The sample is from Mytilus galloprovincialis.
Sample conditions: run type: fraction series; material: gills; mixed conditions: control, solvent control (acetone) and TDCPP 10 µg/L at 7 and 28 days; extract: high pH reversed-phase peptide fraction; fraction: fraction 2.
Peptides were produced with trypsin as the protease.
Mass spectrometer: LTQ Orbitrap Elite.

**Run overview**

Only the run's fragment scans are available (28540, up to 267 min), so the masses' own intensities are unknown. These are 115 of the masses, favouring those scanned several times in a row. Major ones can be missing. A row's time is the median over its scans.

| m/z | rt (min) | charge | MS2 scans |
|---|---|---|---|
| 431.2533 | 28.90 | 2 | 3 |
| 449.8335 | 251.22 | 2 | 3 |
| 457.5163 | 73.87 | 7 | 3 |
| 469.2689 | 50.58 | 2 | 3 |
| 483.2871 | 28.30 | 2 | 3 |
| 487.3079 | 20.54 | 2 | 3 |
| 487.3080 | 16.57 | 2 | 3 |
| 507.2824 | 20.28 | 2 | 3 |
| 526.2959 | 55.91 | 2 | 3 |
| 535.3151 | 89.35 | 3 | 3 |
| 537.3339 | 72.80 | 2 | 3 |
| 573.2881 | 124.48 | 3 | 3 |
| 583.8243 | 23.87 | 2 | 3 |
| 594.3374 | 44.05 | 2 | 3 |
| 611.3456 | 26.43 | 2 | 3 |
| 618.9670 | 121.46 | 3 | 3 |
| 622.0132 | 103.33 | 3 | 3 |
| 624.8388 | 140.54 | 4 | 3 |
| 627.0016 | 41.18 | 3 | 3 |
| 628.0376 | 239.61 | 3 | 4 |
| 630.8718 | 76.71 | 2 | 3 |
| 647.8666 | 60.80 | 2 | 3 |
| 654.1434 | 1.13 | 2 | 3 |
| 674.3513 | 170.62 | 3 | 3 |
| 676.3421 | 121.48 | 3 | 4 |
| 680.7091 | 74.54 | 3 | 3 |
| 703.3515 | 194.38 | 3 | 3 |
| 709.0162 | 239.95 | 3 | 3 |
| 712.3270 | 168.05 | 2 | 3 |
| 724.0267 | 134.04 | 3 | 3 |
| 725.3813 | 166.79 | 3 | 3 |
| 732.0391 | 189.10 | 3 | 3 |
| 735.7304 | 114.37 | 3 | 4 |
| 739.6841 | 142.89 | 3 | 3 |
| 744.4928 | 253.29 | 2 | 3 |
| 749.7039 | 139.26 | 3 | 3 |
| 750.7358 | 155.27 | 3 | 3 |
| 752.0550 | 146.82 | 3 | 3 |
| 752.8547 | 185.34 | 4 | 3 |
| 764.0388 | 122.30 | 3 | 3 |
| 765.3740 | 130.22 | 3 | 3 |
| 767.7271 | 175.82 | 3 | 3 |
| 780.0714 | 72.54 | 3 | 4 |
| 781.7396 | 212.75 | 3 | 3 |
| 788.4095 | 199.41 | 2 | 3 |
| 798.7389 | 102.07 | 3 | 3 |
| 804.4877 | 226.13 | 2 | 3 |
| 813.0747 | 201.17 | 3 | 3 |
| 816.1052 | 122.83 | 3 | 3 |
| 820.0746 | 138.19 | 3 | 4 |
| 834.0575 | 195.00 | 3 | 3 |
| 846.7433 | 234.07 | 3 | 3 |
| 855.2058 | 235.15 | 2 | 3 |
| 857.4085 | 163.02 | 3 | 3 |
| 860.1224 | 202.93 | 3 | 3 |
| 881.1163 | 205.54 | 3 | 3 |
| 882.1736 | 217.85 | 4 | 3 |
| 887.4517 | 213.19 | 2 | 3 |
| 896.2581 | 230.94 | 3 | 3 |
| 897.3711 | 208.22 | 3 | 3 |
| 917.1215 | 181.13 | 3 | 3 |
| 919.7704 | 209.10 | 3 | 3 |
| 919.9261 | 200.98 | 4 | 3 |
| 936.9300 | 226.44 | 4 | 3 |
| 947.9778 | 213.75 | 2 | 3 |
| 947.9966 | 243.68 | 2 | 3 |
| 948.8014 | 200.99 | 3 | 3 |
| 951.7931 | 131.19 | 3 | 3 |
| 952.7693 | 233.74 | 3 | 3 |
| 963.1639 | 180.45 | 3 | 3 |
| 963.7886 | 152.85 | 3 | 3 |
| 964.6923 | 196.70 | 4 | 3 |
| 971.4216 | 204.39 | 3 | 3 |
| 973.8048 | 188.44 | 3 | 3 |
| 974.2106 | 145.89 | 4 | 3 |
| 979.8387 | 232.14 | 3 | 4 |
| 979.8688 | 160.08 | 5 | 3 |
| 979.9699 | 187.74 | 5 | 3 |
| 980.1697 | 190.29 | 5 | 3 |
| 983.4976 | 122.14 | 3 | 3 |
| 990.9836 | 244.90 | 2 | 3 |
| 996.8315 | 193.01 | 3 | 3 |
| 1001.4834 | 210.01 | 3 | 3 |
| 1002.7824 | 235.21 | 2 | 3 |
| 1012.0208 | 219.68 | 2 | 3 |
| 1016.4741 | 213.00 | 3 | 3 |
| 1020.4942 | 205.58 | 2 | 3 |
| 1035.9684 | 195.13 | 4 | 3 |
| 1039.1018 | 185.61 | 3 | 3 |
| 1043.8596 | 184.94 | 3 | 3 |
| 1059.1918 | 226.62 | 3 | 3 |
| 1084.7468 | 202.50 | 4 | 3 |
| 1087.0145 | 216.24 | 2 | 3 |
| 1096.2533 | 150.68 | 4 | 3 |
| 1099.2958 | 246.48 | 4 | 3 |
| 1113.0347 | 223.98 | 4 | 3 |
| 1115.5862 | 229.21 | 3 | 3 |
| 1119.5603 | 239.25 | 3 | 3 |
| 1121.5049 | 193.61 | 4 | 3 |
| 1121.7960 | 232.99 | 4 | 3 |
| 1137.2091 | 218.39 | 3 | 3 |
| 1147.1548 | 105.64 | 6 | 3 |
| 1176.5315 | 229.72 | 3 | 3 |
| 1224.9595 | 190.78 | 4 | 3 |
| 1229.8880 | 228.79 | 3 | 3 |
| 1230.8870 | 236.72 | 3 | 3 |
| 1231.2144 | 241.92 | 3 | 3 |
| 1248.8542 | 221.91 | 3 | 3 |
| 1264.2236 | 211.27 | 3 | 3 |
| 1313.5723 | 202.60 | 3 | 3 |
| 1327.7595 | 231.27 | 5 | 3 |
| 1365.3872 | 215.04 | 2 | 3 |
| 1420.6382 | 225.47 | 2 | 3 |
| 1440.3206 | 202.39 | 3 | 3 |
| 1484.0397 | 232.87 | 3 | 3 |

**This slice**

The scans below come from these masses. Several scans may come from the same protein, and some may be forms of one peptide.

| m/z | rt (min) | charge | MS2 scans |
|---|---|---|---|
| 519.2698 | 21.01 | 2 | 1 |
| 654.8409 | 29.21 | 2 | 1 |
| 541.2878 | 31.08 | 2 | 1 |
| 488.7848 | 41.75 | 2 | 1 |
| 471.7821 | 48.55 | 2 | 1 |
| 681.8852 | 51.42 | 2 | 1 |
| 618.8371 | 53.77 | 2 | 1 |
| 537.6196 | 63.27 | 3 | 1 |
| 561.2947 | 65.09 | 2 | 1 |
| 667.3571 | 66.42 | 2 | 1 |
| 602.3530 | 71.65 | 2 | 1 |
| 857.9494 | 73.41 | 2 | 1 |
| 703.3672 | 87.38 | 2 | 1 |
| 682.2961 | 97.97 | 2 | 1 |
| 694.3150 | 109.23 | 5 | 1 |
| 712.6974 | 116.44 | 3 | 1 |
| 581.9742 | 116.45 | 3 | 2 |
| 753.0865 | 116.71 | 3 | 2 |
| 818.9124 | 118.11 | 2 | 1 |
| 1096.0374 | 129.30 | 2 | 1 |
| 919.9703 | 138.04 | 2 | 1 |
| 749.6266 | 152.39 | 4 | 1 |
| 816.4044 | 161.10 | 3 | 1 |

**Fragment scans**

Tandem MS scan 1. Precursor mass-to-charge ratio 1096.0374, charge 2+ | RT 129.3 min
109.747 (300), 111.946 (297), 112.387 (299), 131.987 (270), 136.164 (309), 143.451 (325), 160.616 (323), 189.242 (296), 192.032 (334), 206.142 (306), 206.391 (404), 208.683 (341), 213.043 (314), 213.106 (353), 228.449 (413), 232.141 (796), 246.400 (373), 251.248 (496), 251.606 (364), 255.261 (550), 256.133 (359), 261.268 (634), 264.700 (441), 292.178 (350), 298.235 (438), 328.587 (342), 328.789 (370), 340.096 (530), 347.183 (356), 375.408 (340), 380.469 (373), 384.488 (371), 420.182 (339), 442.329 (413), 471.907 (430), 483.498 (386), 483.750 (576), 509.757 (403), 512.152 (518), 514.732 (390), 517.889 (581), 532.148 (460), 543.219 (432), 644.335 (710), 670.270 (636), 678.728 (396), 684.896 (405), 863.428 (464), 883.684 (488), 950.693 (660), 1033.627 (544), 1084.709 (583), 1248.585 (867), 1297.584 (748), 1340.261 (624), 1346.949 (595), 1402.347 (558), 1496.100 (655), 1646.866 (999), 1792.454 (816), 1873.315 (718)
Ranking:
  [TMT6plex]-DLDGSSSGSVNAIDLSPDGR [60%]
Protein: Cilia- and flagella-associated protein 52 (MGAL_10B001366, A0A8B6F1U6), if the peptide is right
Interpreted peaks:
- 232.14: y2 +GR
- 644.34: y6
- 1248.59: b11

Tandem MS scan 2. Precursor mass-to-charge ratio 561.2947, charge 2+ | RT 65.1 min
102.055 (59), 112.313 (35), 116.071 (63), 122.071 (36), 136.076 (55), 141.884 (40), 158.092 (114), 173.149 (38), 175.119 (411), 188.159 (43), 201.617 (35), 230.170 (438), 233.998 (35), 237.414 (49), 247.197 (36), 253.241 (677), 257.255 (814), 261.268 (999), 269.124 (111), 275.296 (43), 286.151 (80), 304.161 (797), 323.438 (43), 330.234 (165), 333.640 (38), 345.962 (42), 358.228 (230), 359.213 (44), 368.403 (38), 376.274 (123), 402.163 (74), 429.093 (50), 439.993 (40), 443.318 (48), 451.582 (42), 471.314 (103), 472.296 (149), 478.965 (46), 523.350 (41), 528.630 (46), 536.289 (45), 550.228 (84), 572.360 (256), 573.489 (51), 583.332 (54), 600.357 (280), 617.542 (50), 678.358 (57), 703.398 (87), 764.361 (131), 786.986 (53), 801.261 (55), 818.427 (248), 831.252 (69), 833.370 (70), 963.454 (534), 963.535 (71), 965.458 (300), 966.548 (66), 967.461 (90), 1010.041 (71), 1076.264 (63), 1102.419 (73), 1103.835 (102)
Ranking:
  [TMT6plex]-QLTMDER [95%]
Protein: Toll interacting protein (W5XU87)
Interpreted peaks:
- 175.12: y1 +R
- 304.16: y2 +E
- 550.23: y4 +MD
- 764.36: y6 +LT
- 358.23: b1 +[TMT6plex]-Q
- 471.31: b2 +L
- 572.36: b3 +T
- 703.40: b4 +M
- 818.43: b5 +D
- 158.09: y1-17
- 286.15: y2-18
- 402.16: y3-17
- 330.23: a1
- 443.32: a2
- 102.06: E immonium
- 230.17: whole tag

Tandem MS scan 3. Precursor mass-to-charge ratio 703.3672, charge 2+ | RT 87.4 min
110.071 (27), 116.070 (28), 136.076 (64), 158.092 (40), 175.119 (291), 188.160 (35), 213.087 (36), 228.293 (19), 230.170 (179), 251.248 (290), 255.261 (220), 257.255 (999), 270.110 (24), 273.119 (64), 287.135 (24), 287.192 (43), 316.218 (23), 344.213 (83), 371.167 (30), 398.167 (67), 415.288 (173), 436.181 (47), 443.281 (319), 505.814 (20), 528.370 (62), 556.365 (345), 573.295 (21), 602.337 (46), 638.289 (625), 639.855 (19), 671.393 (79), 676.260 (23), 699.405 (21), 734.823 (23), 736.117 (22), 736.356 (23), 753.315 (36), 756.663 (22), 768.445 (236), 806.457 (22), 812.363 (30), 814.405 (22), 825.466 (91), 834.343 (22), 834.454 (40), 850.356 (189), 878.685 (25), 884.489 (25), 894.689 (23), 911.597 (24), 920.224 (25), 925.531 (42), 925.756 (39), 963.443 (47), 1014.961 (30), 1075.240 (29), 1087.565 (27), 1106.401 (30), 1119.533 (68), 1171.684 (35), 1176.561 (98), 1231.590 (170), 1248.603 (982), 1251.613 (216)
Ranking:
  [TMT6plex]-GGVLPDGEYNR [99%]
Protein: a variant or close relative of Nacre apextrin-like protein 1 (A0A0K0PV08)
Interpreted peaks:
- 175.12: y1 +R
- 638.29: y5
- 753.32: y6 +D
- 1119.53: y10
- 287.19: b1 +[TMT6plex]-G
- 344.21: b2 +G
- 443.28: b3 +V
- 556.37: b4 +L
- 768.45: b6 +PD
- 825.47: b7 +G
- 158.09: y1-17
- 316.22: a2
- 415.29: a3
- 528.37: a4
- 270.11: int. PDG
- 676.26: int. PDGEYN
- 136.08: Y immonium
- 230.17: whole tag

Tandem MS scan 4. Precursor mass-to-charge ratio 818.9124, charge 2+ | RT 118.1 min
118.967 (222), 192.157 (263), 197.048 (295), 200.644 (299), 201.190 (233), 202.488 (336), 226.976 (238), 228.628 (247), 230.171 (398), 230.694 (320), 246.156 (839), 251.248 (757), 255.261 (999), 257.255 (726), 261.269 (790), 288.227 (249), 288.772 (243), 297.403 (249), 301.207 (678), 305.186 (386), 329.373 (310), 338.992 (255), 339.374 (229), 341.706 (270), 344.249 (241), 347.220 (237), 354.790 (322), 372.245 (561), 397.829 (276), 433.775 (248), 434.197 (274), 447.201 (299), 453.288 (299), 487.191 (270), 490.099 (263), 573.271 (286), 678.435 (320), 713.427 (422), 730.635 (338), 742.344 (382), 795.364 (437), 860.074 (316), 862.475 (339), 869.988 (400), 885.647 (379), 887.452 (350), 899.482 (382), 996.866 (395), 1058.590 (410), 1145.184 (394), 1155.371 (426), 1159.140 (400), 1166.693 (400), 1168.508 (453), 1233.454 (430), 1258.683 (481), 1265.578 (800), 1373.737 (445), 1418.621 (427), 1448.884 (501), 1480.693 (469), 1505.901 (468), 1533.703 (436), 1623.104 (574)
Ranking:
  [TMT6plex]-AAPPFEGVDYDAR [99%]
Protein: Uncharacterized protein (MGAL_10B092265B, A0A8B6EPN5)
Interpreted peaks:
- 246.16: y2 +AR
- 795.36: y7
- 1265.58: y11
- 301.21: b1 +[TMT6plex]-A
- 372.25: b2 +A
- 899.48: b7
- 344.25: a2
- 230.17: whole tag

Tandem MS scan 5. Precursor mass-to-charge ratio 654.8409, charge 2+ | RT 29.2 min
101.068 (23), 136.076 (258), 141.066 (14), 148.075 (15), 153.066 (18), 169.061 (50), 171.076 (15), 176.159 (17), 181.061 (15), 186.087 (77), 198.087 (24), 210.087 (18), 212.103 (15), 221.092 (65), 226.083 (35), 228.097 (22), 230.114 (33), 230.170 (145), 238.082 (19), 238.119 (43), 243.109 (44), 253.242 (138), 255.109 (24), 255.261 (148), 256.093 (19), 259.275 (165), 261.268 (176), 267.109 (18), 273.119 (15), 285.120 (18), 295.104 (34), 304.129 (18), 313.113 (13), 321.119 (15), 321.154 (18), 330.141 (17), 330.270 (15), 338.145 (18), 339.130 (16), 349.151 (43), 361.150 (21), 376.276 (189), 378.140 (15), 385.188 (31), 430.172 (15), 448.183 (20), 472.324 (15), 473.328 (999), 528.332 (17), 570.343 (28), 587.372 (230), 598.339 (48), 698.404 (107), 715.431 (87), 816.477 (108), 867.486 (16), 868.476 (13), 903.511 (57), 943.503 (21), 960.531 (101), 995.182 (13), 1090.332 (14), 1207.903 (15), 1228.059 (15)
Ranking:
  YGQGSTQNPK[TMT6plex] [99%]
Protein: Uncharacterized protein (MGAL_10B045587, A0A8B6D2K8)
Interpreted peaks:
- 376.28: y1 +K[TMT6plex]
- 473.33: y2 +P
- 587.37: y3 +N
- 715.43: y4 +Q
- 816.48: y5 +T
- 903.51: y6 +S
- 960.53: y7 +G
- 221.09: b2 +YG
- 349.15: b3 +Q
- 570.34: y3-17
- 698.40: y4-17
- 943.50: y7-17
- 321.15: a3
- 186.09: int. GQ
- 212.10: int. NP
- 230.11: int. TQ
- 243.11: int. QN
- 255.11: int. QGS-18
- 273.12: int. QGS
- 330.14: int. GQGS
- 136.08: Y immonium
- 230.17: whole tag

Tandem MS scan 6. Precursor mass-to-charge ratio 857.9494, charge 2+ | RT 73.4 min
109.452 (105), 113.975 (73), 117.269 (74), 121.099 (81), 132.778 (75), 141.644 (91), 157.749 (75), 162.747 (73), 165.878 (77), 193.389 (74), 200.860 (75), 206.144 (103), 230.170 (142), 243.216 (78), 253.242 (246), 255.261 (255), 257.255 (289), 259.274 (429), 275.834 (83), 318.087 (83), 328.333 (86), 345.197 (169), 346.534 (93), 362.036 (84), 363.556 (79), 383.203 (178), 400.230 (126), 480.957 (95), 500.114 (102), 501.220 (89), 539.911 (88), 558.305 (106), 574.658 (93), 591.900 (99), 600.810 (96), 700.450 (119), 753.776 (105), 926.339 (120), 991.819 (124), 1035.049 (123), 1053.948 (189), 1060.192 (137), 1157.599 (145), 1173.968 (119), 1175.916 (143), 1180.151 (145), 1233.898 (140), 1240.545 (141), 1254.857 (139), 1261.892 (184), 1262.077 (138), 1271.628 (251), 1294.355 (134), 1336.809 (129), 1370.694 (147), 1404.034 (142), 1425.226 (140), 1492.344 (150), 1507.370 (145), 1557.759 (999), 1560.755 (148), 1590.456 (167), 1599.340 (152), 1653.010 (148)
Ranking:
  [TMT6plex]-DVNVSQVQSEPQR [90%]
Protein: Ubiquinol-cytochrome c reductase iron-sulfur subunit (MGAL_10B082079, A0A8B6CGQ6)
Interpreted peaks:
- 400.23: y3 +PQR
- 1157.60: y10
- 1271.63: y11 +N
- 1370.69: y12 +V
- 345.20: b1 +[TMT6plex]-D
- 558.31: b3 +VN
- 383.20: y3-17
- 230.17: whole tag

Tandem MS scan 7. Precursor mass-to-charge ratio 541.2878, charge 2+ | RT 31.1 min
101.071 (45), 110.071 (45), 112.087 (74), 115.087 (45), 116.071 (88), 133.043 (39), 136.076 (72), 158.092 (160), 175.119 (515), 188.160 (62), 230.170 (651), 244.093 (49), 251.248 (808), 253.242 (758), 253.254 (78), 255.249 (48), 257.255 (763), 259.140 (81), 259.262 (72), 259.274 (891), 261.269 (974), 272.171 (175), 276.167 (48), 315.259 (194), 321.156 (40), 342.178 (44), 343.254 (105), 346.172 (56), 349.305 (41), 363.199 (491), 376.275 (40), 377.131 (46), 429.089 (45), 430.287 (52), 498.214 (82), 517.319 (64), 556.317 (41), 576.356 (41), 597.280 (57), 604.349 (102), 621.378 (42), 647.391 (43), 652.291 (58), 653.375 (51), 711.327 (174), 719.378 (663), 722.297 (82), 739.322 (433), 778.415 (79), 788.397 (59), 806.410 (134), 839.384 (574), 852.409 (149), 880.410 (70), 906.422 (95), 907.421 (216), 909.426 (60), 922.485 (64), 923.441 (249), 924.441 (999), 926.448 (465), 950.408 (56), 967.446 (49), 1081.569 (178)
Ranking:
  [TMT6plex]-ISSSDSTR [99%]
Protein: Outer dense fiber protein 2 (MGAL_10B014479, A0A8B6FSY5)
Interpreted peaks:
- 175.12: y1 +R
- 276.17: y2 +T
- 363.20: y3 +S
- 652.29: y6 +SSD
- 739.32: y7 +S
- 343.25: b1 +[TMT6plex]-I
- 430.29: b2 +S
- 517.32: b3 +S
- 604.35: b4 +S
- 719.38: b5 +D
- 806.41: b6 +S
- 158.09: y1-17
- 259.14: y2-17
- 346.17: y3-17
- 722.30: y7-17
- 788.40: b6-18
- 315.26: a1
- 576.36: a4
- 778.42: a6
- 1081.57: precursor
- 377.13: int. SSSD
- 112.09: R-17 immonium
- 230.17: whole tag

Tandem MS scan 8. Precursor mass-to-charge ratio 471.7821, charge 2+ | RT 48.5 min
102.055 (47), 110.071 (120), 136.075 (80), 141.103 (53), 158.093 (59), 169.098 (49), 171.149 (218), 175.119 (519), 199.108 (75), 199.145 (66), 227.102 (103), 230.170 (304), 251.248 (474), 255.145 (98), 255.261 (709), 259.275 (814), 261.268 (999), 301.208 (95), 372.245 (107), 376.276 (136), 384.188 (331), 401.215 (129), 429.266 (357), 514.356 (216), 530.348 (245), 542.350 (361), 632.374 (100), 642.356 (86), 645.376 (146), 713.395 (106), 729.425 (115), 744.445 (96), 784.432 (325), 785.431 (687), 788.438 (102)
Ranking:
  [TMT6plex]-AAGIPER [95%]
Protein: a variant or close relative of Cilia- and flagella-associated protein 45 (MGAL_10B036346, A0A8B6EZW6)
Interpreted peaks:
- 175.12: y1 +R
- 401.22: y3 +PE
- 642.36: y6 +AGI
- 301.21: b1 +[TMT6plex]-A
- 372.25: b2 +A
- 429.27: b3 +G
- 542.35: b4 +I
- 158.09: y1-17
- 384.19: y3-17
- 514.36: a4
- 102.06: E immonium
- 230.17: whole tag

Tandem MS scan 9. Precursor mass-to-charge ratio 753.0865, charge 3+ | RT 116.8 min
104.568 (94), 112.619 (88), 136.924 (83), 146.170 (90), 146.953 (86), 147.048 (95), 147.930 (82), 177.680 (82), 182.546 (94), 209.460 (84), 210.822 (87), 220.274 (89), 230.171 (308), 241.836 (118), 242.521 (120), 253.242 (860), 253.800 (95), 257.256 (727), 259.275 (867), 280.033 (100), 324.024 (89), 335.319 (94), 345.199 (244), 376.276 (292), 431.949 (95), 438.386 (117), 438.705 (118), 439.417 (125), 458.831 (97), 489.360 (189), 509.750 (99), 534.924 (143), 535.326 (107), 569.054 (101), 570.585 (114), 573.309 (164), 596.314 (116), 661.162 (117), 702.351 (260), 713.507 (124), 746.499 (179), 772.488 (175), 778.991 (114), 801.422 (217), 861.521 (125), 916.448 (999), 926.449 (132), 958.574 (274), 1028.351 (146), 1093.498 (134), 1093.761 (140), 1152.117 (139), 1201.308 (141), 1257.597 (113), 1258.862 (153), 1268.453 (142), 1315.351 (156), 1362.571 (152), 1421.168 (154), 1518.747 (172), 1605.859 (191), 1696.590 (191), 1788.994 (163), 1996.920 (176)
Ranking:
  [TMT6plex]-DVEEVDVRQPDGSIIK[TMT6plex] [99%]
Protein: Uncharacterized protein (MGAL_10B092265B, A0A8B6EPN5)
Interpreted peaks:
- 376.28: y1 +K[TMT6plex]
- 489.36: y2 +I
- 746.50: y5 +GSI
- 861.52: y6 +D
- 958.57: y7 +P
- 345.20: b1 +[TMT6plex]-D
- 573.31: b3 +VE
- 702.35: b4 +E
- 801.42: b5 +V
- 916.45: b6 +D
- 230.17: whole tag

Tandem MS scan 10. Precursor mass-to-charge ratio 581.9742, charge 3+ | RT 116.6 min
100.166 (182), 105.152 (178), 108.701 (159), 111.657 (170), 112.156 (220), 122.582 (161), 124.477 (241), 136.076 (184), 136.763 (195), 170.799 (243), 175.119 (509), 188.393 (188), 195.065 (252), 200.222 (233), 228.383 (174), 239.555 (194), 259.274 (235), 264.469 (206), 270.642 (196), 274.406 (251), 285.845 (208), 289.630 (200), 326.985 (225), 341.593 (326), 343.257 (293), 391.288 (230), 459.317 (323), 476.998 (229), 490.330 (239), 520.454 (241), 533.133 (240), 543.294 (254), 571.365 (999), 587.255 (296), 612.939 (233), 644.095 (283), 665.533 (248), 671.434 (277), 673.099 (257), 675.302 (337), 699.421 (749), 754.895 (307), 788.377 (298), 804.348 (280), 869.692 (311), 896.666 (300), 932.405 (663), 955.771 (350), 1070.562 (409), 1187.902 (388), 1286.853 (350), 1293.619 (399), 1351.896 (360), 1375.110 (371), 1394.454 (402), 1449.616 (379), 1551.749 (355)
Ranking:
  [TMT6plex]-LLDQIQENEQER [99%]
Protein: Cilia- and flagella-associated protein 45 (MGAL_10B036346, A0A8B6EZW6)
Interpreted peaks:
- 175.12: y1 +R
- 675.30: y5
- 804.35: y6 +E
- 932.41: y7 +Q
- 343.26: b1 +[TMT6plex]-L
- 571.37: b3 +LD
- 699.42: b4 +Q

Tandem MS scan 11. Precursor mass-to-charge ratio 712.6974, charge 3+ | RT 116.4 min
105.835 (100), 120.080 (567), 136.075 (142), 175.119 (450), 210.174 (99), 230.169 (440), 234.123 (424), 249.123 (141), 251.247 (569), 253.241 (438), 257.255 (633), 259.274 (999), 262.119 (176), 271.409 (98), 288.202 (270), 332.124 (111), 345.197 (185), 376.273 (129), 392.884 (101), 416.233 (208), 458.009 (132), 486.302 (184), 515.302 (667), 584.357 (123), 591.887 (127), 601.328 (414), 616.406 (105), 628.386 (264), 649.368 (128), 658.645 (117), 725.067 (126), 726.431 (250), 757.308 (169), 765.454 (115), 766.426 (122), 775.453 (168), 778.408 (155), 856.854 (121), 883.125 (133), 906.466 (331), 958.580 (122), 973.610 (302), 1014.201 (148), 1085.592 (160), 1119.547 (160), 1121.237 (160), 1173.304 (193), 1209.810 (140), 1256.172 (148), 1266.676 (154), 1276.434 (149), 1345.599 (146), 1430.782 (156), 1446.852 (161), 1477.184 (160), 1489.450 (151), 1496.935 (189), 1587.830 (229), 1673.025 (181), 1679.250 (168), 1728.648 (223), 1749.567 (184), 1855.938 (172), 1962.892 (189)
Ranking:
  [TMT6plex]-DAVIFTTDGDRDSPELR [99%]
Protein: Beta-galactosidase (MGAL_10B038393, A0A8B6GLG1)
Interpreted peaks:
- 175.12: y1 +R
- 288.20: y2 +L
- 601.33: y5 +SPE
- 345.20: b1 +[TMT6plex]-D
- 416.23: b2 +A
- 515.30: b3 +V
- 628.39: b4 +I
- 775.45: b5 +F
- 120.08: F immonium
- 230.17: whole tag

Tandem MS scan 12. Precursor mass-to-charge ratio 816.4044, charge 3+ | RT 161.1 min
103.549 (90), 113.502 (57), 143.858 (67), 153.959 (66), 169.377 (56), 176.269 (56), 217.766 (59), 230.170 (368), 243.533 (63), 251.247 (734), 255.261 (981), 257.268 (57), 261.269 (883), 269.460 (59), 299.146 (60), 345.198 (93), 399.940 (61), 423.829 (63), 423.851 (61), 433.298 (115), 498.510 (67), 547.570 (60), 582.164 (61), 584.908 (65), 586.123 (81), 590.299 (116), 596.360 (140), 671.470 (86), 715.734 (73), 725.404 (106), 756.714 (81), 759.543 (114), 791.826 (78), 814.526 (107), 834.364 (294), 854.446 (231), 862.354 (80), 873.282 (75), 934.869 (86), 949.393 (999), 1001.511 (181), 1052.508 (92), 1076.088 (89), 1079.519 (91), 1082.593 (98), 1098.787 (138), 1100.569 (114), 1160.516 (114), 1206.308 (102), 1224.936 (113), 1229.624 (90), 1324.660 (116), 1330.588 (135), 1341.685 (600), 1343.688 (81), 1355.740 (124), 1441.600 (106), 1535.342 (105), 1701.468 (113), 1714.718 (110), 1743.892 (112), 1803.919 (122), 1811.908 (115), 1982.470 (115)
Ranking:
  [TMT6plex]-DGTSEDDIREVFEEYGK[TMT6plex] [99%]
Protein: Heterogeneous nuclear ribonucleoprotein A1/A3 (MGAL_10B015944, A0A8B6D225)
Interpreted peaks:
- 433.30: y2 +GK[TMT6plex]
- 596.36: y3 +Y
- 725.40: y4 +E
- 854.45: y5 +E
- 1001.51: y6 +F
- 1100.57: y7 +V
- 1229.62: y8 +E
- 345.20: b1 +[TMT6plex]-D
- 590.30: b4 +GTS
- 834.36: b6 +ED
- 949.39: b7 +D
- 1330.59: b10-17
- 230.17: whole tag

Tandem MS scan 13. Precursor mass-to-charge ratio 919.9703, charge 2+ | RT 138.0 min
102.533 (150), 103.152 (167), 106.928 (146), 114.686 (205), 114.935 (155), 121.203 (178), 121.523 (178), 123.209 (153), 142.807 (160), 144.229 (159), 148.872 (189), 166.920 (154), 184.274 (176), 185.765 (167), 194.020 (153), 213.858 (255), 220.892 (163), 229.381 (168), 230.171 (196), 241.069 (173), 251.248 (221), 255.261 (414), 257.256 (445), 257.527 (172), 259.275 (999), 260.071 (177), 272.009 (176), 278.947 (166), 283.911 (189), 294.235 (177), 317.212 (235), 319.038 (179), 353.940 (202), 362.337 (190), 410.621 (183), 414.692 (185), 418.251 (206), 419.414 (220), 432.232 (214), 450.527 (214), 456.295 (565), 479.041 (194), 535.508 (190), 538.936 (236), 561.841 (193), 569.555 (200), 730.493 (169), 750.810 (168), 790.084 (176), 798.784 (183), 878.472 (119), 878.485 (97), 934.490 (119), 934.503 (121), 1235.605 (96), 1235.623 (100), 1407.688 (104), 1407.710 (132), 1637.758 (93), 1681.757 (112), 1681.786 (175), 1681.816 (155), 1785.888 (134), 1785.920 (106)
Ranking:
  [TMT6plex]-SDATSVDSYIDLPAR [90%]
Protein: a variant or close relative of Nacre apextrin-like protein 1 (A0A0K0PV08)
Interpreted peaks:
- 456.30: y4
- 934.50: y8
- 1235.62: y11 +SVD
- 1407.71: y13 +AT
- 432.23: b2 +[TMT6plex]-SD
- 230.17: whole tag

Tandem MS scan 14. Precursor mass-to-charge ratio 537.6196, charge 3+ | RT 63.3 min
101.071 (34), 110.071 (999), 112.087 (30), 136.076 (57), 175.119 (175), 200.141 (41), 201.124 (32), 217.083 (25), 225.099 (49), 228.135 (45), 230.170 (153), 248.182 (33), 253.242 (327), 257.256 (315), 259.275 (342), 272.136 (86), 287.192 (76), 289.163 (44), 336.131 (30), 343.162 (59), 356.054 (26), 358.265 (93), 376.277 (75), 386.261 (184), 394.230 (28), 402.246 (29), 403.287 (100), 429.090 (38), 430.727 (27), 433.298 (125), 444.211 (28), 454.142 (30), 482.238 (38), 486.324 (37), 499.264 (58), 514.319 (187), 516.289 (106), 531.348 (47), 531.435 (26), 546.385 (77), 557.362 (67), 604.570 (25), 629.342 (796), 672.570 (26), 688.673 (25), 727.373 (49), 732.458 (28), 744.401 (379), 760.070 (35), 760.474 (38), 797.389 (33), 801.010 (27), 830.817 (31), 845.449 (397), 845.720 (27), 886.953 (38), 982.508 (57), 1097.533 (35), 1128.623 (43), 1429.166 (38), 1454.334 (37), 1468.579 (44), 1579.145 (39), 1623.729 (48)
Ranking:
  [TMT6plex]-GVQDHTDLNINR [99%]
Protein: P/Homo B domain-containing protein (MGAL_10B091026, A0A8B6F6W8)
Interpreted peaks:
- 175.12: y1 +R
- 289.16: y2 +N
- 402.25: y3 +I
- 516.29: y4 +N
- 744.40: y6 +DL
- 845.45: y7 +T
- 982.51: y8 +H
- 1097.53: y9 +D
- 287.19: b1 +[TMT6plex]-G
- 386.26: b2 +V
- 514.32: b3 +Q
- 629.34: b4 +D
- 272.14: y2-17
- 499.26: y4-17
- 727.37: y6-17
- 358.27: a2
- 486.32: a3
- 200.14: int. VQ-28
- 217.08: int. TD
- 228.14: int. VQ
- 343.16: int. VQD
- 444.21: int. TDLN
- 101.07: Q immonium
- 110.07: H immonium
- 112.09: R-17 immonium
- 230.17: whole tag

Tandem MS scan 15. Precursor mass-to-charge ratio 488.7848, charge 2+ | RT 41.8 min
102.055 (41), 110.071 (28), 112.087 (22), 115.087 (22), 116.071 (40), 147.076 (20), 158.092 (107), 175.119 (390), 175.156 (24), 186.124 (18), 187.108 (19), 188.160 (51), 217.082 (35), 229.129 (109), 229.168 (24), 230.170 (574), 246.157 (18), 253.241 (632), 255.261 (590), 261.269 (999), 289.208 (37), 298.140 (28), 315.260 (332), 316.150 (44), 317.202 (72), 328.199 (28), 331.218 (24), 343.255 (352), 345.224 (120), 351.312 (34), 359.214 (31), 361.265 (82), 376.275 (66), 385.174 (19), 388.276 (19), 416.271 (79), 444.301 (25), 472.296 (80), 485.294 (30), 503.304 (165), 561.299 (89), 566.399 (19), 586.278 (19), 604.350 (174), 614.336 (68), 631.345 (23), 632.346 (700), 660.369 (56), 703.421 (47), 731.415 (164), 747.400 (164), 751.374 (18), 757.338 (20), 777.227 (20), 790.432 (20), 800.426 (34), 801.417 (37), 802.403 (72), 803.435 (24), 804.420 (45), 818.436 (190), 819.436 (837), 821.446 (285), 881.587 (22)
Ranking:
  [TMT6plex]-SVSEVAR [85%]
Protein: BTB domain-containing protein (MGAL_10B075018, A0A8B6CHR8)
Interpreted peaks:
- 175.12: y1 +R
- 246.16: y2 +A
- 345.22: y3 +V
- 561.30: y5 +SE
- 660.37: y6 +V
- 317.20: b1 +[TMT6plex]-S
- 416.27: b2 +V
- 503.30: b3 +S
- 632.35: b4 +E
- 731.42: b5 +V
- 158.09: y1-17
- 229.13: y2-17
- 328.20: y3-17
- 485.29: b3-18
- 614.34: b4-18
- 289.21: a1
- 388.28: a2
- 604.35: a4
- 703.42: a5
- 298.14: int. VSE-18
- 316.15: int. VSE
- 102.06: E immonium
- 112.09: R-17 immonium
- 230.17: whole tag

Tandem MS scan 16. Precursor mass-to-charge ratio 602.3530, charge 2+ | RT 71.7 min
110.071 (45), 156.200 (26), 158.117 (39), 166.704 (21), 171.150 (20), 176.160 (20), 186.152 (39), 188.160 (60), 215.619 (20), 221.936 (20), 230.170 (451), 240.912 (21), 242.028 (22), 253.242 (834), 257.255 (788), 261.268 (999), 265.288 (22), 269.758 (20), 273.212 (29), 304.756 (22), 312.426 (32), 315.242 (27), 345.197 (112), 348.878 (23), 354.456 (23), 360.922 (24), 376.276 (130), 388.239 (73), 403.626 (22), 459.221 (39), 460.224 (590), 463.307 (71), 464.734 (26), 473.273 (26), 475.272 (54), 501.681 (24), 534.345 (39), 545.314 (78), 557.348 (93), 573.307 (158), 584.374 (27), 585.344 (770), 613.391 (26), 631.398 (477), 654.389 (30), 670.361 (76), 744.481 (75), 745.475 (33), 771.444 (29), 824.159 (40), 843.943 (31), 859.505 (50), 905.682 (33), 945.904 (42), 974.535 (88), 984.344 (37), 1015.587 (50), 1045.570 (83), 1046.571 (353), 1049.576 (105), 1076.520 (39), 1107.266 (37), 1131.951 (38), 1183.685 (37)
Ranking:
  [TMT6plex]-DDIPASK[TMT6plex] [99%]
Protein: Uncharacterized protein (MGAL_10B092265B, A0A8B6EPN5)
Interpreted peaks:
- 376.28: y1 +K[TMT6plex]
- 463.31: y2 +S
- 534.35: y3 +A
- 631.40: y4 +P
- 744.48: y5 +I
- 859.51: y6 +D
- 345.20: b1 +[TMT6plex]-D
- 460.22: b2 +D
- 573.31: b3 +I
- 670.36: b4 +P
- 613.39: y4-18
- 545.31: a3
- 230.17: whole tag

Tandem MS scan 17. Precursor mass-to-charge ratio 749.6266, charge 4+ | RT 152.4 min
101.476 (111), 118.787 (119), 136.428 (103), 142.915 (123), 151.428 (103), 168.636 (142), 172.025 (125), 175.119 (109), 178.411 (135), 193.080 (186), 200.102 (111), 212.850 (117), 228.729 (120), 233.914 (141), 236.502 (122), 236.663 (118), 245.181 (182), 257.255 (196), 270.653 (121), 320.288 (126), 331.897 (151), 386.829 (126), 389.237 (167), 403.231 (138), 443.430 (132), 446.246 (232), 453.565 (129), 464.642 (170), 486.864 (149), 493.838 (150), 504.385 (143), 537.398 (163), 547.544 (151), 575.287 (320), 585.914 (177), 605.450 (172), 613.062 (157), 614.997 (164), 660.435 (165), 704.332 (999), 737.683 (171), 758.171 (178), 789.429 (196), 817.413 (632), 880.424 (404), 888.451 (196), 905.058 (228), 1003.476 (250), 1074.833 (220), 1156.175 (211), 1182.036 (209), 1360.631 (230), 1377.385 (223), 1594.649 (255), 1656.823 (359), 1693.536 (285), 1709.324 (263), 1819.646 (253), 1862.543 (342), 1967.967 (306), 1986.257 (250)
Ranking:
  [TMT6plex]-SEEEIATEAGVDLASLRDPQHDLDR [90%]
Protein: Ubiquinol-cytochrome c reductase iron-sulfur subunit (MGAL_10B082079, A0A8B6CGQ6)
Interpreted peaks:
- 175.12: y1 +R
- 403.23: y3 +LD
- 880.42: y7
- 446.25: b2 +[TMT6plex]-SE
- 575.29: b3 +E
- 704.33: b4 +E
- 817.41: b5 +I
- 888.45: b6 +A

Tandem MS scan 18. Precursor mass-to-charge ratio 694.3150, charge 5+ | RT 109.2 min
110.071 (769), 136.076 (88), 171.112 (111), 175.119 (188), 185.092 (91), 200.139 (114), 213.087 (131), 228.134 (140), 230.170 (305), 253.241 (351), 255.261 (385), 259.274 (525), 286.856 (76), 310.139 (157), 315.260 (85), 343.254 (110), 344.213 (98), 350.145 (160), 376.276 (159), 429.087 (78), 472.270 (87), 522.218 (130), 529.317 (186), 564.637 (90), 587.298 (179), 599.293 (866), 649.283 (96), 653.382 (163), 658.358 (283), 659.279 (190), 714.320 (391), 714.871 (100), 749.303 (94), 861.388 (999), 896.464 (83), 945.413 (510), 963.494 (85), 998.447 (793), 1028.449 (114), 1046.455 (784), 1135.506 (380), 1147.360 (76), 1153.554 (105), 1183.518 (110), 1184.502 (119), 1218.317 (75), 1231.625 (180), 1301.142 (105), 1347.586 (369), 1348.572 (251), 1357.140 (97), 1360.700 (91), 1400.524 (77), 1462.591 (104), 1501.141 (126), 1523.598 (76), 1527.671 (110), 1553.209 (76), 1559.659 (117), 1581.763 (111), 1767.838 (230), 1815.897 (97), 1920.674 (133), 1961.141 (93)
Ranking:
  [TMT6plex]-NQDNEDTHNINSVTPPDPDHHFDGYFGR [99%]
Protein: Nacre apextrin-like protein 1 (A0A0K0PV08)
Interpreted peaks:
- 175.12: y1 +R
- 599.29: y5
- 714.32: y6 +D
- 861.39: y7 +F
- 998.45: y8 +H
- 1135.51: y9 +H
- 1347.59: y11 +PD
- 1559.66: y13 +PD
- 344.21: b1 +[TMT6plex]-N
- 472.27: b2 +Q
- 587.30: b3 +D
- 945.41: b6 +NED
- 1046.46: b7 +T
- 1183.52: b8 +H
- 649.28: b9^2 +N
- 1028.45: b7-18
- 185.09: int. PD-28
- 200.14: int. NI-28
- 213.09: int. PD
- 228.13: int. NI
- 310.14: int. PPD
- 350.15: int. PDH
- 522.22: int. PPDPD
- 659.28: int. PPDPDH
- 749.30: int. PDHHFD
- 110.07: H immonium
- 136.08: Y immonium
- 230.17: whole tag

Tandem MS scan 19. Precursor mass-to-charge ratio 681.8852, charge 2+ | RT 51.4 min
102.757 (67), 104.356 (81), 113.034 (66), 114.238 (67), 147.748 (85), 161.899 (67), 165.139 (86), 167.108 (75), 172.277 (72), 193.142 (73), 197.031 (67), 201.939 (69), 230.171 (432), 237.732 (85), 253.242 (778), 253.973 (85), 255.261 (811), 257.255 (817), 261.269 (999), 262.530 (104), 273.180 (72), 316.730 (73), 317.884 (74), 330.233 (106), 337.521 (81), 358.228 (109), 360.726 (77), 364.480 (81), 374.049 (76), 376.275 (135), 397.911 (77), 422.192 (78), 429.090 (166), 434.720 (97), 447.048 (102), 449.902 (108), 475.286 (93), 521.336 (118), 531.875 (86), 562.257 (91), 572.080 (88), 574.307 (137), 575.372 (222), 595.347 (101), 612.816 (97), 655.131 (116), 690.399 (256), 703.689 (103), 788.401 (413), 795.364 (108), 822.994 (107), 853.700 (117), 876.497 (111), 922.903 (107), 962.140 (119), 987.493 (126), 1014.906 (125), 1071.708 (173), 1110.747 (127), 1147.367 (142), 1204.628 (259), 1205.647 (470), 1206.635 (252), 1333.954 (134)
Ranking:
  [TMT6plex]-QESVDQAK[TMT6plex] [90%]
Protein: K Homology domain-containing protein (MGAL_10B007732, A0A8B6CAW3)
Interpreted peaks:
- 376.28: y1 +K[TMT6plex]
- 575.37: y3 +QA
- 690.40: y4 +D
- 876.50: y6 +SV
- 358.23: b1 +[TMT6plex]-Q
- 574.31: b3 +ES
- 788.40: b5 +VD
- 987.49: b7 +QA
- 330.23: a1
- 230.17: whole tag

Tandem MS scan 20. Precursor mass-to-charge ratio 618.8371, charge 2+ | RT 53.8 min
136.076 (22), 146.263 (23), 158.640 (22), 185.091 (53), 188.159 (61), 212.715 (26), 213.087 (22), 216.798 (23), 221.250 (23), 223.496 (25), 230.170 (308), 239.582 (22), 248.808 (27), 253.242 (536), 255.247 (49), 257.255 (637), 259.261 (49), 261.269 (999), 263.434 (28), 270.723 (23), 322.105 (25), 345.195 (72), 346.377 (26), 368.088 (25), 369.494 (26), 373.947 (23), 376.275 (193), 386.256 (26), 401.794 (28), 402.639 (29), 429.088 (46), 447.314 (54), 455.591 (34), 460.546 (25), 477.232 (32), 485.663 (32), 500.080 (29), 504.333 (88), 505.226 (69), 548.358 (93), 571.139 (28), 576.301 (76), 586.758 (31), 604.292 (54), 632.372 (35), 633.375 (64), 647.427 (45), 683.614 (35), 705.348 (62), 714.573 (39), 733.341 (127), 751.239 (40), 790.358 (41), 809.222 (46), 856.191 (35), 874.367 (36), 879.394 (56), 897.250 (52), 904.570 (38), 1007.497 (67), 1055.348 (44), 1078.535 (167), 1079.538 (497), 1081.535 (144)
Ranking:
  [TMT6plex]-DC[Carbamidomethyl]VEGAK[TMT6plex] [90%]
Protein: K Homology domain-containing protein (MGAL_10B007732, A0A8B6CAW3)
Interpreted peaks:
- 376.28: y1 +K[TMT6plex]
- 447.31: y2 +A
- 504.33: y3 +G
- 633.38: y4 +E
- 345.20: b1 +[TMT6plex]-D
- 505.23: b2 +C[Carbamidomethyl]
- 604.29: b3 +V
- 733.34: b4 +E
- 790.36: b5 +G
- 477.23: a2
- 576.30: a3
- 230.17: whole tag

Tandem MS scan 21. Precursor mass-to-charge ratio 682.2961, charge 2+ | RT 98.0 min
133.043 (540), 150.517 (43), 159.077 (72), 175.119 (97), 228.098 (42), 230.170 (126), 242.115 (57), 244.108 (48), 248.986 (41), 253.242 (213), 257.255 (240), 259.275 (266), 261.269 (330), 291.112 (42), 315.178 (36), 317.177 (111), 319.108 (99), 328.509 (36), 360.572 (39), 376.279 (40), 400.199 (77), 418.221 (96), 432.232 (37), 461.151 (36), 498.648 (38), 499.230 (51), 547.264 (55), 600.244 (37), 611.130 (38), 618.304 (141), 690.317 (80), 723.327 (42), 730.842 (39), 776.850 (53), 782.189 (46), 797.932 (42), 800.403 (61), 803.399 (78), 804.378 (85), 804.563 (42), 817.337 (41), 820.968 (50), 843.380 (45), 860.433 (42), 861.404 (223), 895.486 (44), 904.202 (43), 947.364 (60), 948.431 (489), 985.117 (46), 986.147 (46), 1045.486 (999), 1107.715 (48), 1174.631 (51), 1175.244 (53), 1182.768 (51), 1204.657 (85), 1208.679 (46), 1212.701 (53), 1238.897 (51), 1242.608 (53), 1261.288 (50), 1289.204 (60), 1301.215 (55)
Ranking:
  TGC[Carbamidomethyl]PSGWAEGWR [99%]
Protein: a variant or close relative of Nacre apextrin-like protein 1 (A0A0K0PV08)
Interpreted peaks:
- 175.12: y1 +R
- 418.22: y3 +GW
- 547.26: y4 +E
- 618.30: y5 +A
- 804.38: y6 +W
- 861.40: y7 +G
- 948.43: y8 +S
- 1045.49: y9 +P
- 159.08: b2 +TG
- 319.11: b3 +C[Carbamidomethyl]
- 817.34: b8
- 291.11: a3
- 242.12: int. PSG
- 499.23: int. PSGWA
- 133.04: C(cam) immonium

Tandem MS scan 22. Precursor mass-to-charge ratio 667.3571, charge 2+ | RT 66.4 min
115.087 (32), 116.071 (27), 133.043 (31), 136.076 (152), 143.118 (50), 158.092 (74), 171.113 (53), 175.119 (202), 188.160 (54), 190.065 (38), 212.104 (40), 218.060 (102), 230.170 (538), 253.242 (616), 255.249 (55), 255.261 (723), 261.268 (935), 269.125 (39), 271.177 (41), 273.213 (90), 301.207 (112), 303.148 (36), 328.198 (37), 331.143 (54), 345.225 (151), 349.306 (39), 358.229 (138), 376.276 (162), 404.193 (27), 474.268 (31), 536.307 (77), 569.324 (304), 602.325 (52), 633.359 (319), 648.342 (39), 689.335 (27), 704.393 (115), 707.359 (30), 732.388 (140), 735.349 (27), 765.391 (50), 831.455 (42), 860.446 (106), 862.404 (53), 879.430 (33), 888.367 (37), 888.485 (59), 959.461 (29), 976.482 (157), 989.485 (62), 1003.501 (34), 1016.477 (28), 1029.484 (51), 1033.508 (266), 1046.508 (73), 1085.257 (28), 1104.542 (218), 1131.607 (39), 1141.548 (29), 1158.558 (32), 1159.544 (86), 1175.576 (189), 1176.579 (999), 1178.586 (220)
Ranking:
  [TMT6plex]-AGPNYQEGLR [99%]
Protein: ATP-citrate synthase (MGAL_10B008351, A0A8B6DV70)
Interpreted peaks:
- 175.12: y1 +R
- 345.23: y3 +GL
- 474.27: y4 +E
- 602.33: y5 +Q
- 765.39: y6 +Y
- 879.43: y7 +N
- 976.48: y8 +P
- 1033.51: y9 +G
- 301.21: b1 +[TMT6plex]-A
- 358.23: b2 +G
- 569.32: b4 +PN
- 732.39: b5 +Y
- 860.45: b6 +Q
- 989.49: b7 +E
- 1046.51: b8 +G
- 158.09: y1-17
- 271.18: y2-17
- 328.20: y3-17
- 862.40: y7-17
- 959.46: y8-17
- 1016.48: y9-17
- 1029.48: b8-17
- 273.21: a1
- 704.39: a5
- 269.13: int. GPN
- 136.08: Y immonium
- 230.17: whole tag

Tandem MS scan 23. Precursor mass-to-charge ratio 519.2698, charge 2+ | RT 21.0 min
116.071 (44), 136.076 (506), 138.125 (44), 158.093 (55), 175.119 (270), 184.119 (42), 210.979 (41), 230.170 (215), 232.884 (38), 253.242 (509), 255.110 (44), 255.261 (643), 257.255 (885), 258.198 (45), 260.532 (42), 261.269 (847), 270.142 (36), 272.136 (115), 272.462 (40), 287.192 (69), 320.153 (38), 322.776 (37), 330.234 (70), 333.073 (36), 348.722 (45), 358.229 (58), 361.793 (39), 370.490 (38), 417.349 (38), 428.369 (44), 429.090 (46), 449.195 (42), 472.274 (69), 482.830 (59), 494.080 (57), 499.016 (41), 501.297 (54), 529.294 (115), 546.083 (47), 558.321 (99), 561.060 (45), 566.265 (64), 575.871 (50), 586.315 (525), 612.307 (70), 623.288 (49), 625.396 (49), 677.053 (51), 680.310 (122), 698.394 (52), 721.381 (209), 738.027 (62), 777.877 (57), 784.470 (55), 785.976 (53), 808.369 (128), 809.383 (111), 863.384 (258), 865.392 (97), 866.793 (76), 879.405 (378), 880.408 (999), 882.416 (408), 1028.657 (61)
Ranking:
  [TMT6plex]-GAGGGGYNR [95%]
Protein: Heterogeneous nuclear ribonucleoprotein A1/A3 (MGAL_10B015944, A0A8B6D225)
Interpreted peaks:
- 175.12: y1 +R
- 566.27: y5
- 623.29: y6 +G
- 680.31: y7 +G
- 287.19: b1 +[TMT6plex]-G
- 358.23: b2 +A
- 472.27: b4 +GG
- 529.29: b5 +G
- 586.32: b6 +G
- 158.09: y1-17
- 272.14: y2-17
- 330.23: a2
- 501.30: a5
- 558.32: a6
- 136.08: Y immonium
- 230.17: whole tag

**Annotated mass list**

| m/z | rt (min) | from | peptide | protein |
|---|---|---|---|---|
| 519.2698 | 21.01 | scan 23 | [TMT6plex]-GAGGGGYNR | Heterogeneous nuclear ribonucleoprotein A1/A3 (A0A8B6D225) |
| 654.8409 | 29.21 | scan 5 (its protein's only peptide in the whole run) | YGQGSTQNPK[TMT6plex] | Uncharacterized protein (A0A8B6D2K8) (rests on one peptide) |
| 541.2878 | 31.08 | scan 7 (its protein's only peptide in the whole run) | [TMT6plex]-ISSSDSTR | Outer dense fiber protein 2 (A0A8B6FSY5) (rests on one peptide) |
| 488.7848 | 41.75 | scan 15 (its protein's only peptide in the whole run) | [TMT6plex]-SVSEVAR | BTB domain-containing protein (A0A8B6CHR8) (rests on one peptide) |
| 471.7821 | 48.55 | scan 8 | [TMT6plex]-AAGIPER | a variant or close relative of Cilia- and flagella-associated protein 45 (A0A8B6EZW6) |
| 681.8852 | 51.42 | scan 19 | [TMT6plex]-QESVDQAK[TMT6plex] | K Homology domain-containing protein (A0A8B6CAW3) |
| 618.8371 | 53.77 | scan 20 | [TMT6plex]-DC[Carbamidomethyl]VEGAK[TMT6plex] | K Homology domain-containing protein (A0A8B6CAW3) |
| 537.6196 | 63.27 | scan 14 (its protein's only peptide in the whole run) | [TMT6plex]-GVQDHTDLNINR | P/Homo B domain-containing protein (A0A8B6F6W8) (rests on one peptide) |
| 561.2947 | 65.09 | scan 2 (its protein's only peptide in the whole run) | [TMT6plex]-QLTMDER | Toll interacting protein (W5XU87) (rests on one peptide) |
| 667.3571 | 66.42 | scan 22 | [TMT6plex]-AGPNYQEGLR | ATP-citrate synthase (A0A8B6DV70) |
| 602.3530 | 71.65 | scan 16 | [TMT6plex]-DDIPASK[TMT6plex] | Uncharacterized protein (A0A8B6EPN5) |
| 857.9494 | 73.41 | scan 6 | [TMT6plex]-DVNVSQVQSEPQR | Ubiquinol-cytochrome c reductase iron-sulfur subunit (A0A8B6CGQ6) |
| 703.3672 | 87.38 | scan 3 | [TMT6plex]-GGVLPDGEYNR | a variant or close relative of Nacre apextrin-like protein 1 (A0A0K0PV08) |
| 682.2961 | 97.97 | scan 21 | TGC[Carbamidomethyl]PSGWAEGWR | a variant or close relative of Nacre apextrin-like protein 1 (A0A0K0PV08) |
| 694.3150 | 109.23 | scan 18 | [TMT6plex]-NQDNEDTHNINSVTPPDPDHHFDGYFGR | Nacre apextrin-like protein 1 (A0A0K0PV08) |
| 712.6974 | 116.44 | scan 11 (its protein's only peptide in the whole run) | [TMT6plex]-DAVIFTTDGDRDSPELR | Beta-galactosidase (A0A8B6GLG1) (rests on one peptide) |
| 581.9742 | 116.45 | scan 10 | [TMT6plex]-LLDQIQENEQER | Cilia- and flagella-associated protein 45 (A0A8B6EZW6) |
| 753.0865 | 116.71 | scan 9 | [TMT6plex]-DVEEVDVRQPDGSIIK[TMT6plex] | Uncharacterized protein (A0A8B6EPN5) |
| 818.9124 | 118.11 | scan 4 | [TMT6plex]-AAPPFEGVDYDAR | Uncharacterized protein (A0A8B6EPN5) |
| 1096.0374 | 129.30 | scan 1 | [TMT6plex]-DLDGSSSGSVNAIDLSPDGR (uncertain) | Cilia- and flagella-associated protein 52 (A0A8B6F1U6), if the peptide is right |
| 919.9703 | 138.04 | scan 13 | [TMT6plex]-SDATSVDSYIDLPAR | a variant or close relative of Nacre apextrin-like protein 1 (A0A0K0PV08) |
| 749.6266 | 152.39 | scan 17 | [TMT6plex]-SEEEIATEAGVDLASLRDPQHDLDR | Ubiquinol-cytochrome c reductase iron-sulfur subunit (A0A8B6CGQ6) |
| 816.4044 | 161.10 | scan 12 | [TMT6plex]-DGTSEDDIREVFEEYGK[TMT6plex] | Heterogeneous nuclear ribonucleoprotein A1/A3 (A0A8B6D225) |

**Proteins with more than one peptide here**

- Scans 3, 13, 18 and 21: 4 peptides of Nacre apextrin-like protein 1 (A0A0K0PV08) or of its close relatives.
- Scans 4, 9 and 16: 3 peptides of Uncharacterized protein (MGAL_10B092265B, A0A8B6EPN5). These scans cover residues 79-91, 398-404 and 1001-1016 of its 1240 residues.
- Scans 6 and 17: 2 peptides of Ubiquinol-cytochrome c reductase iron-sulfur subunit (MGAL_10B082079, A0A8B6CGQ6). These scans cover residues 141-153 and 223-247 of its 317 residues.
- Scans 8 and 10: 2 peptides of Cilia- and flagella-associated protein 45 (MGAL_10B036346, A0A8B6EZW6) or of its close relatives.
- Scans 12 and 23: 2 peptides of Heterogeneous nuclear ribonucleoprotein A1/A3 (MGAL_10B015944, A0A8B6D225). These scans cover residues 138-154 and 347-355 of its 355 residues.
- Scans 19 and 20: 2 peptides of K Homology domain-containing protein (MGAL_10B007732, A0A8B6CAW3). These scans cover residues 770-777 and 844-850 of its 1268 residues.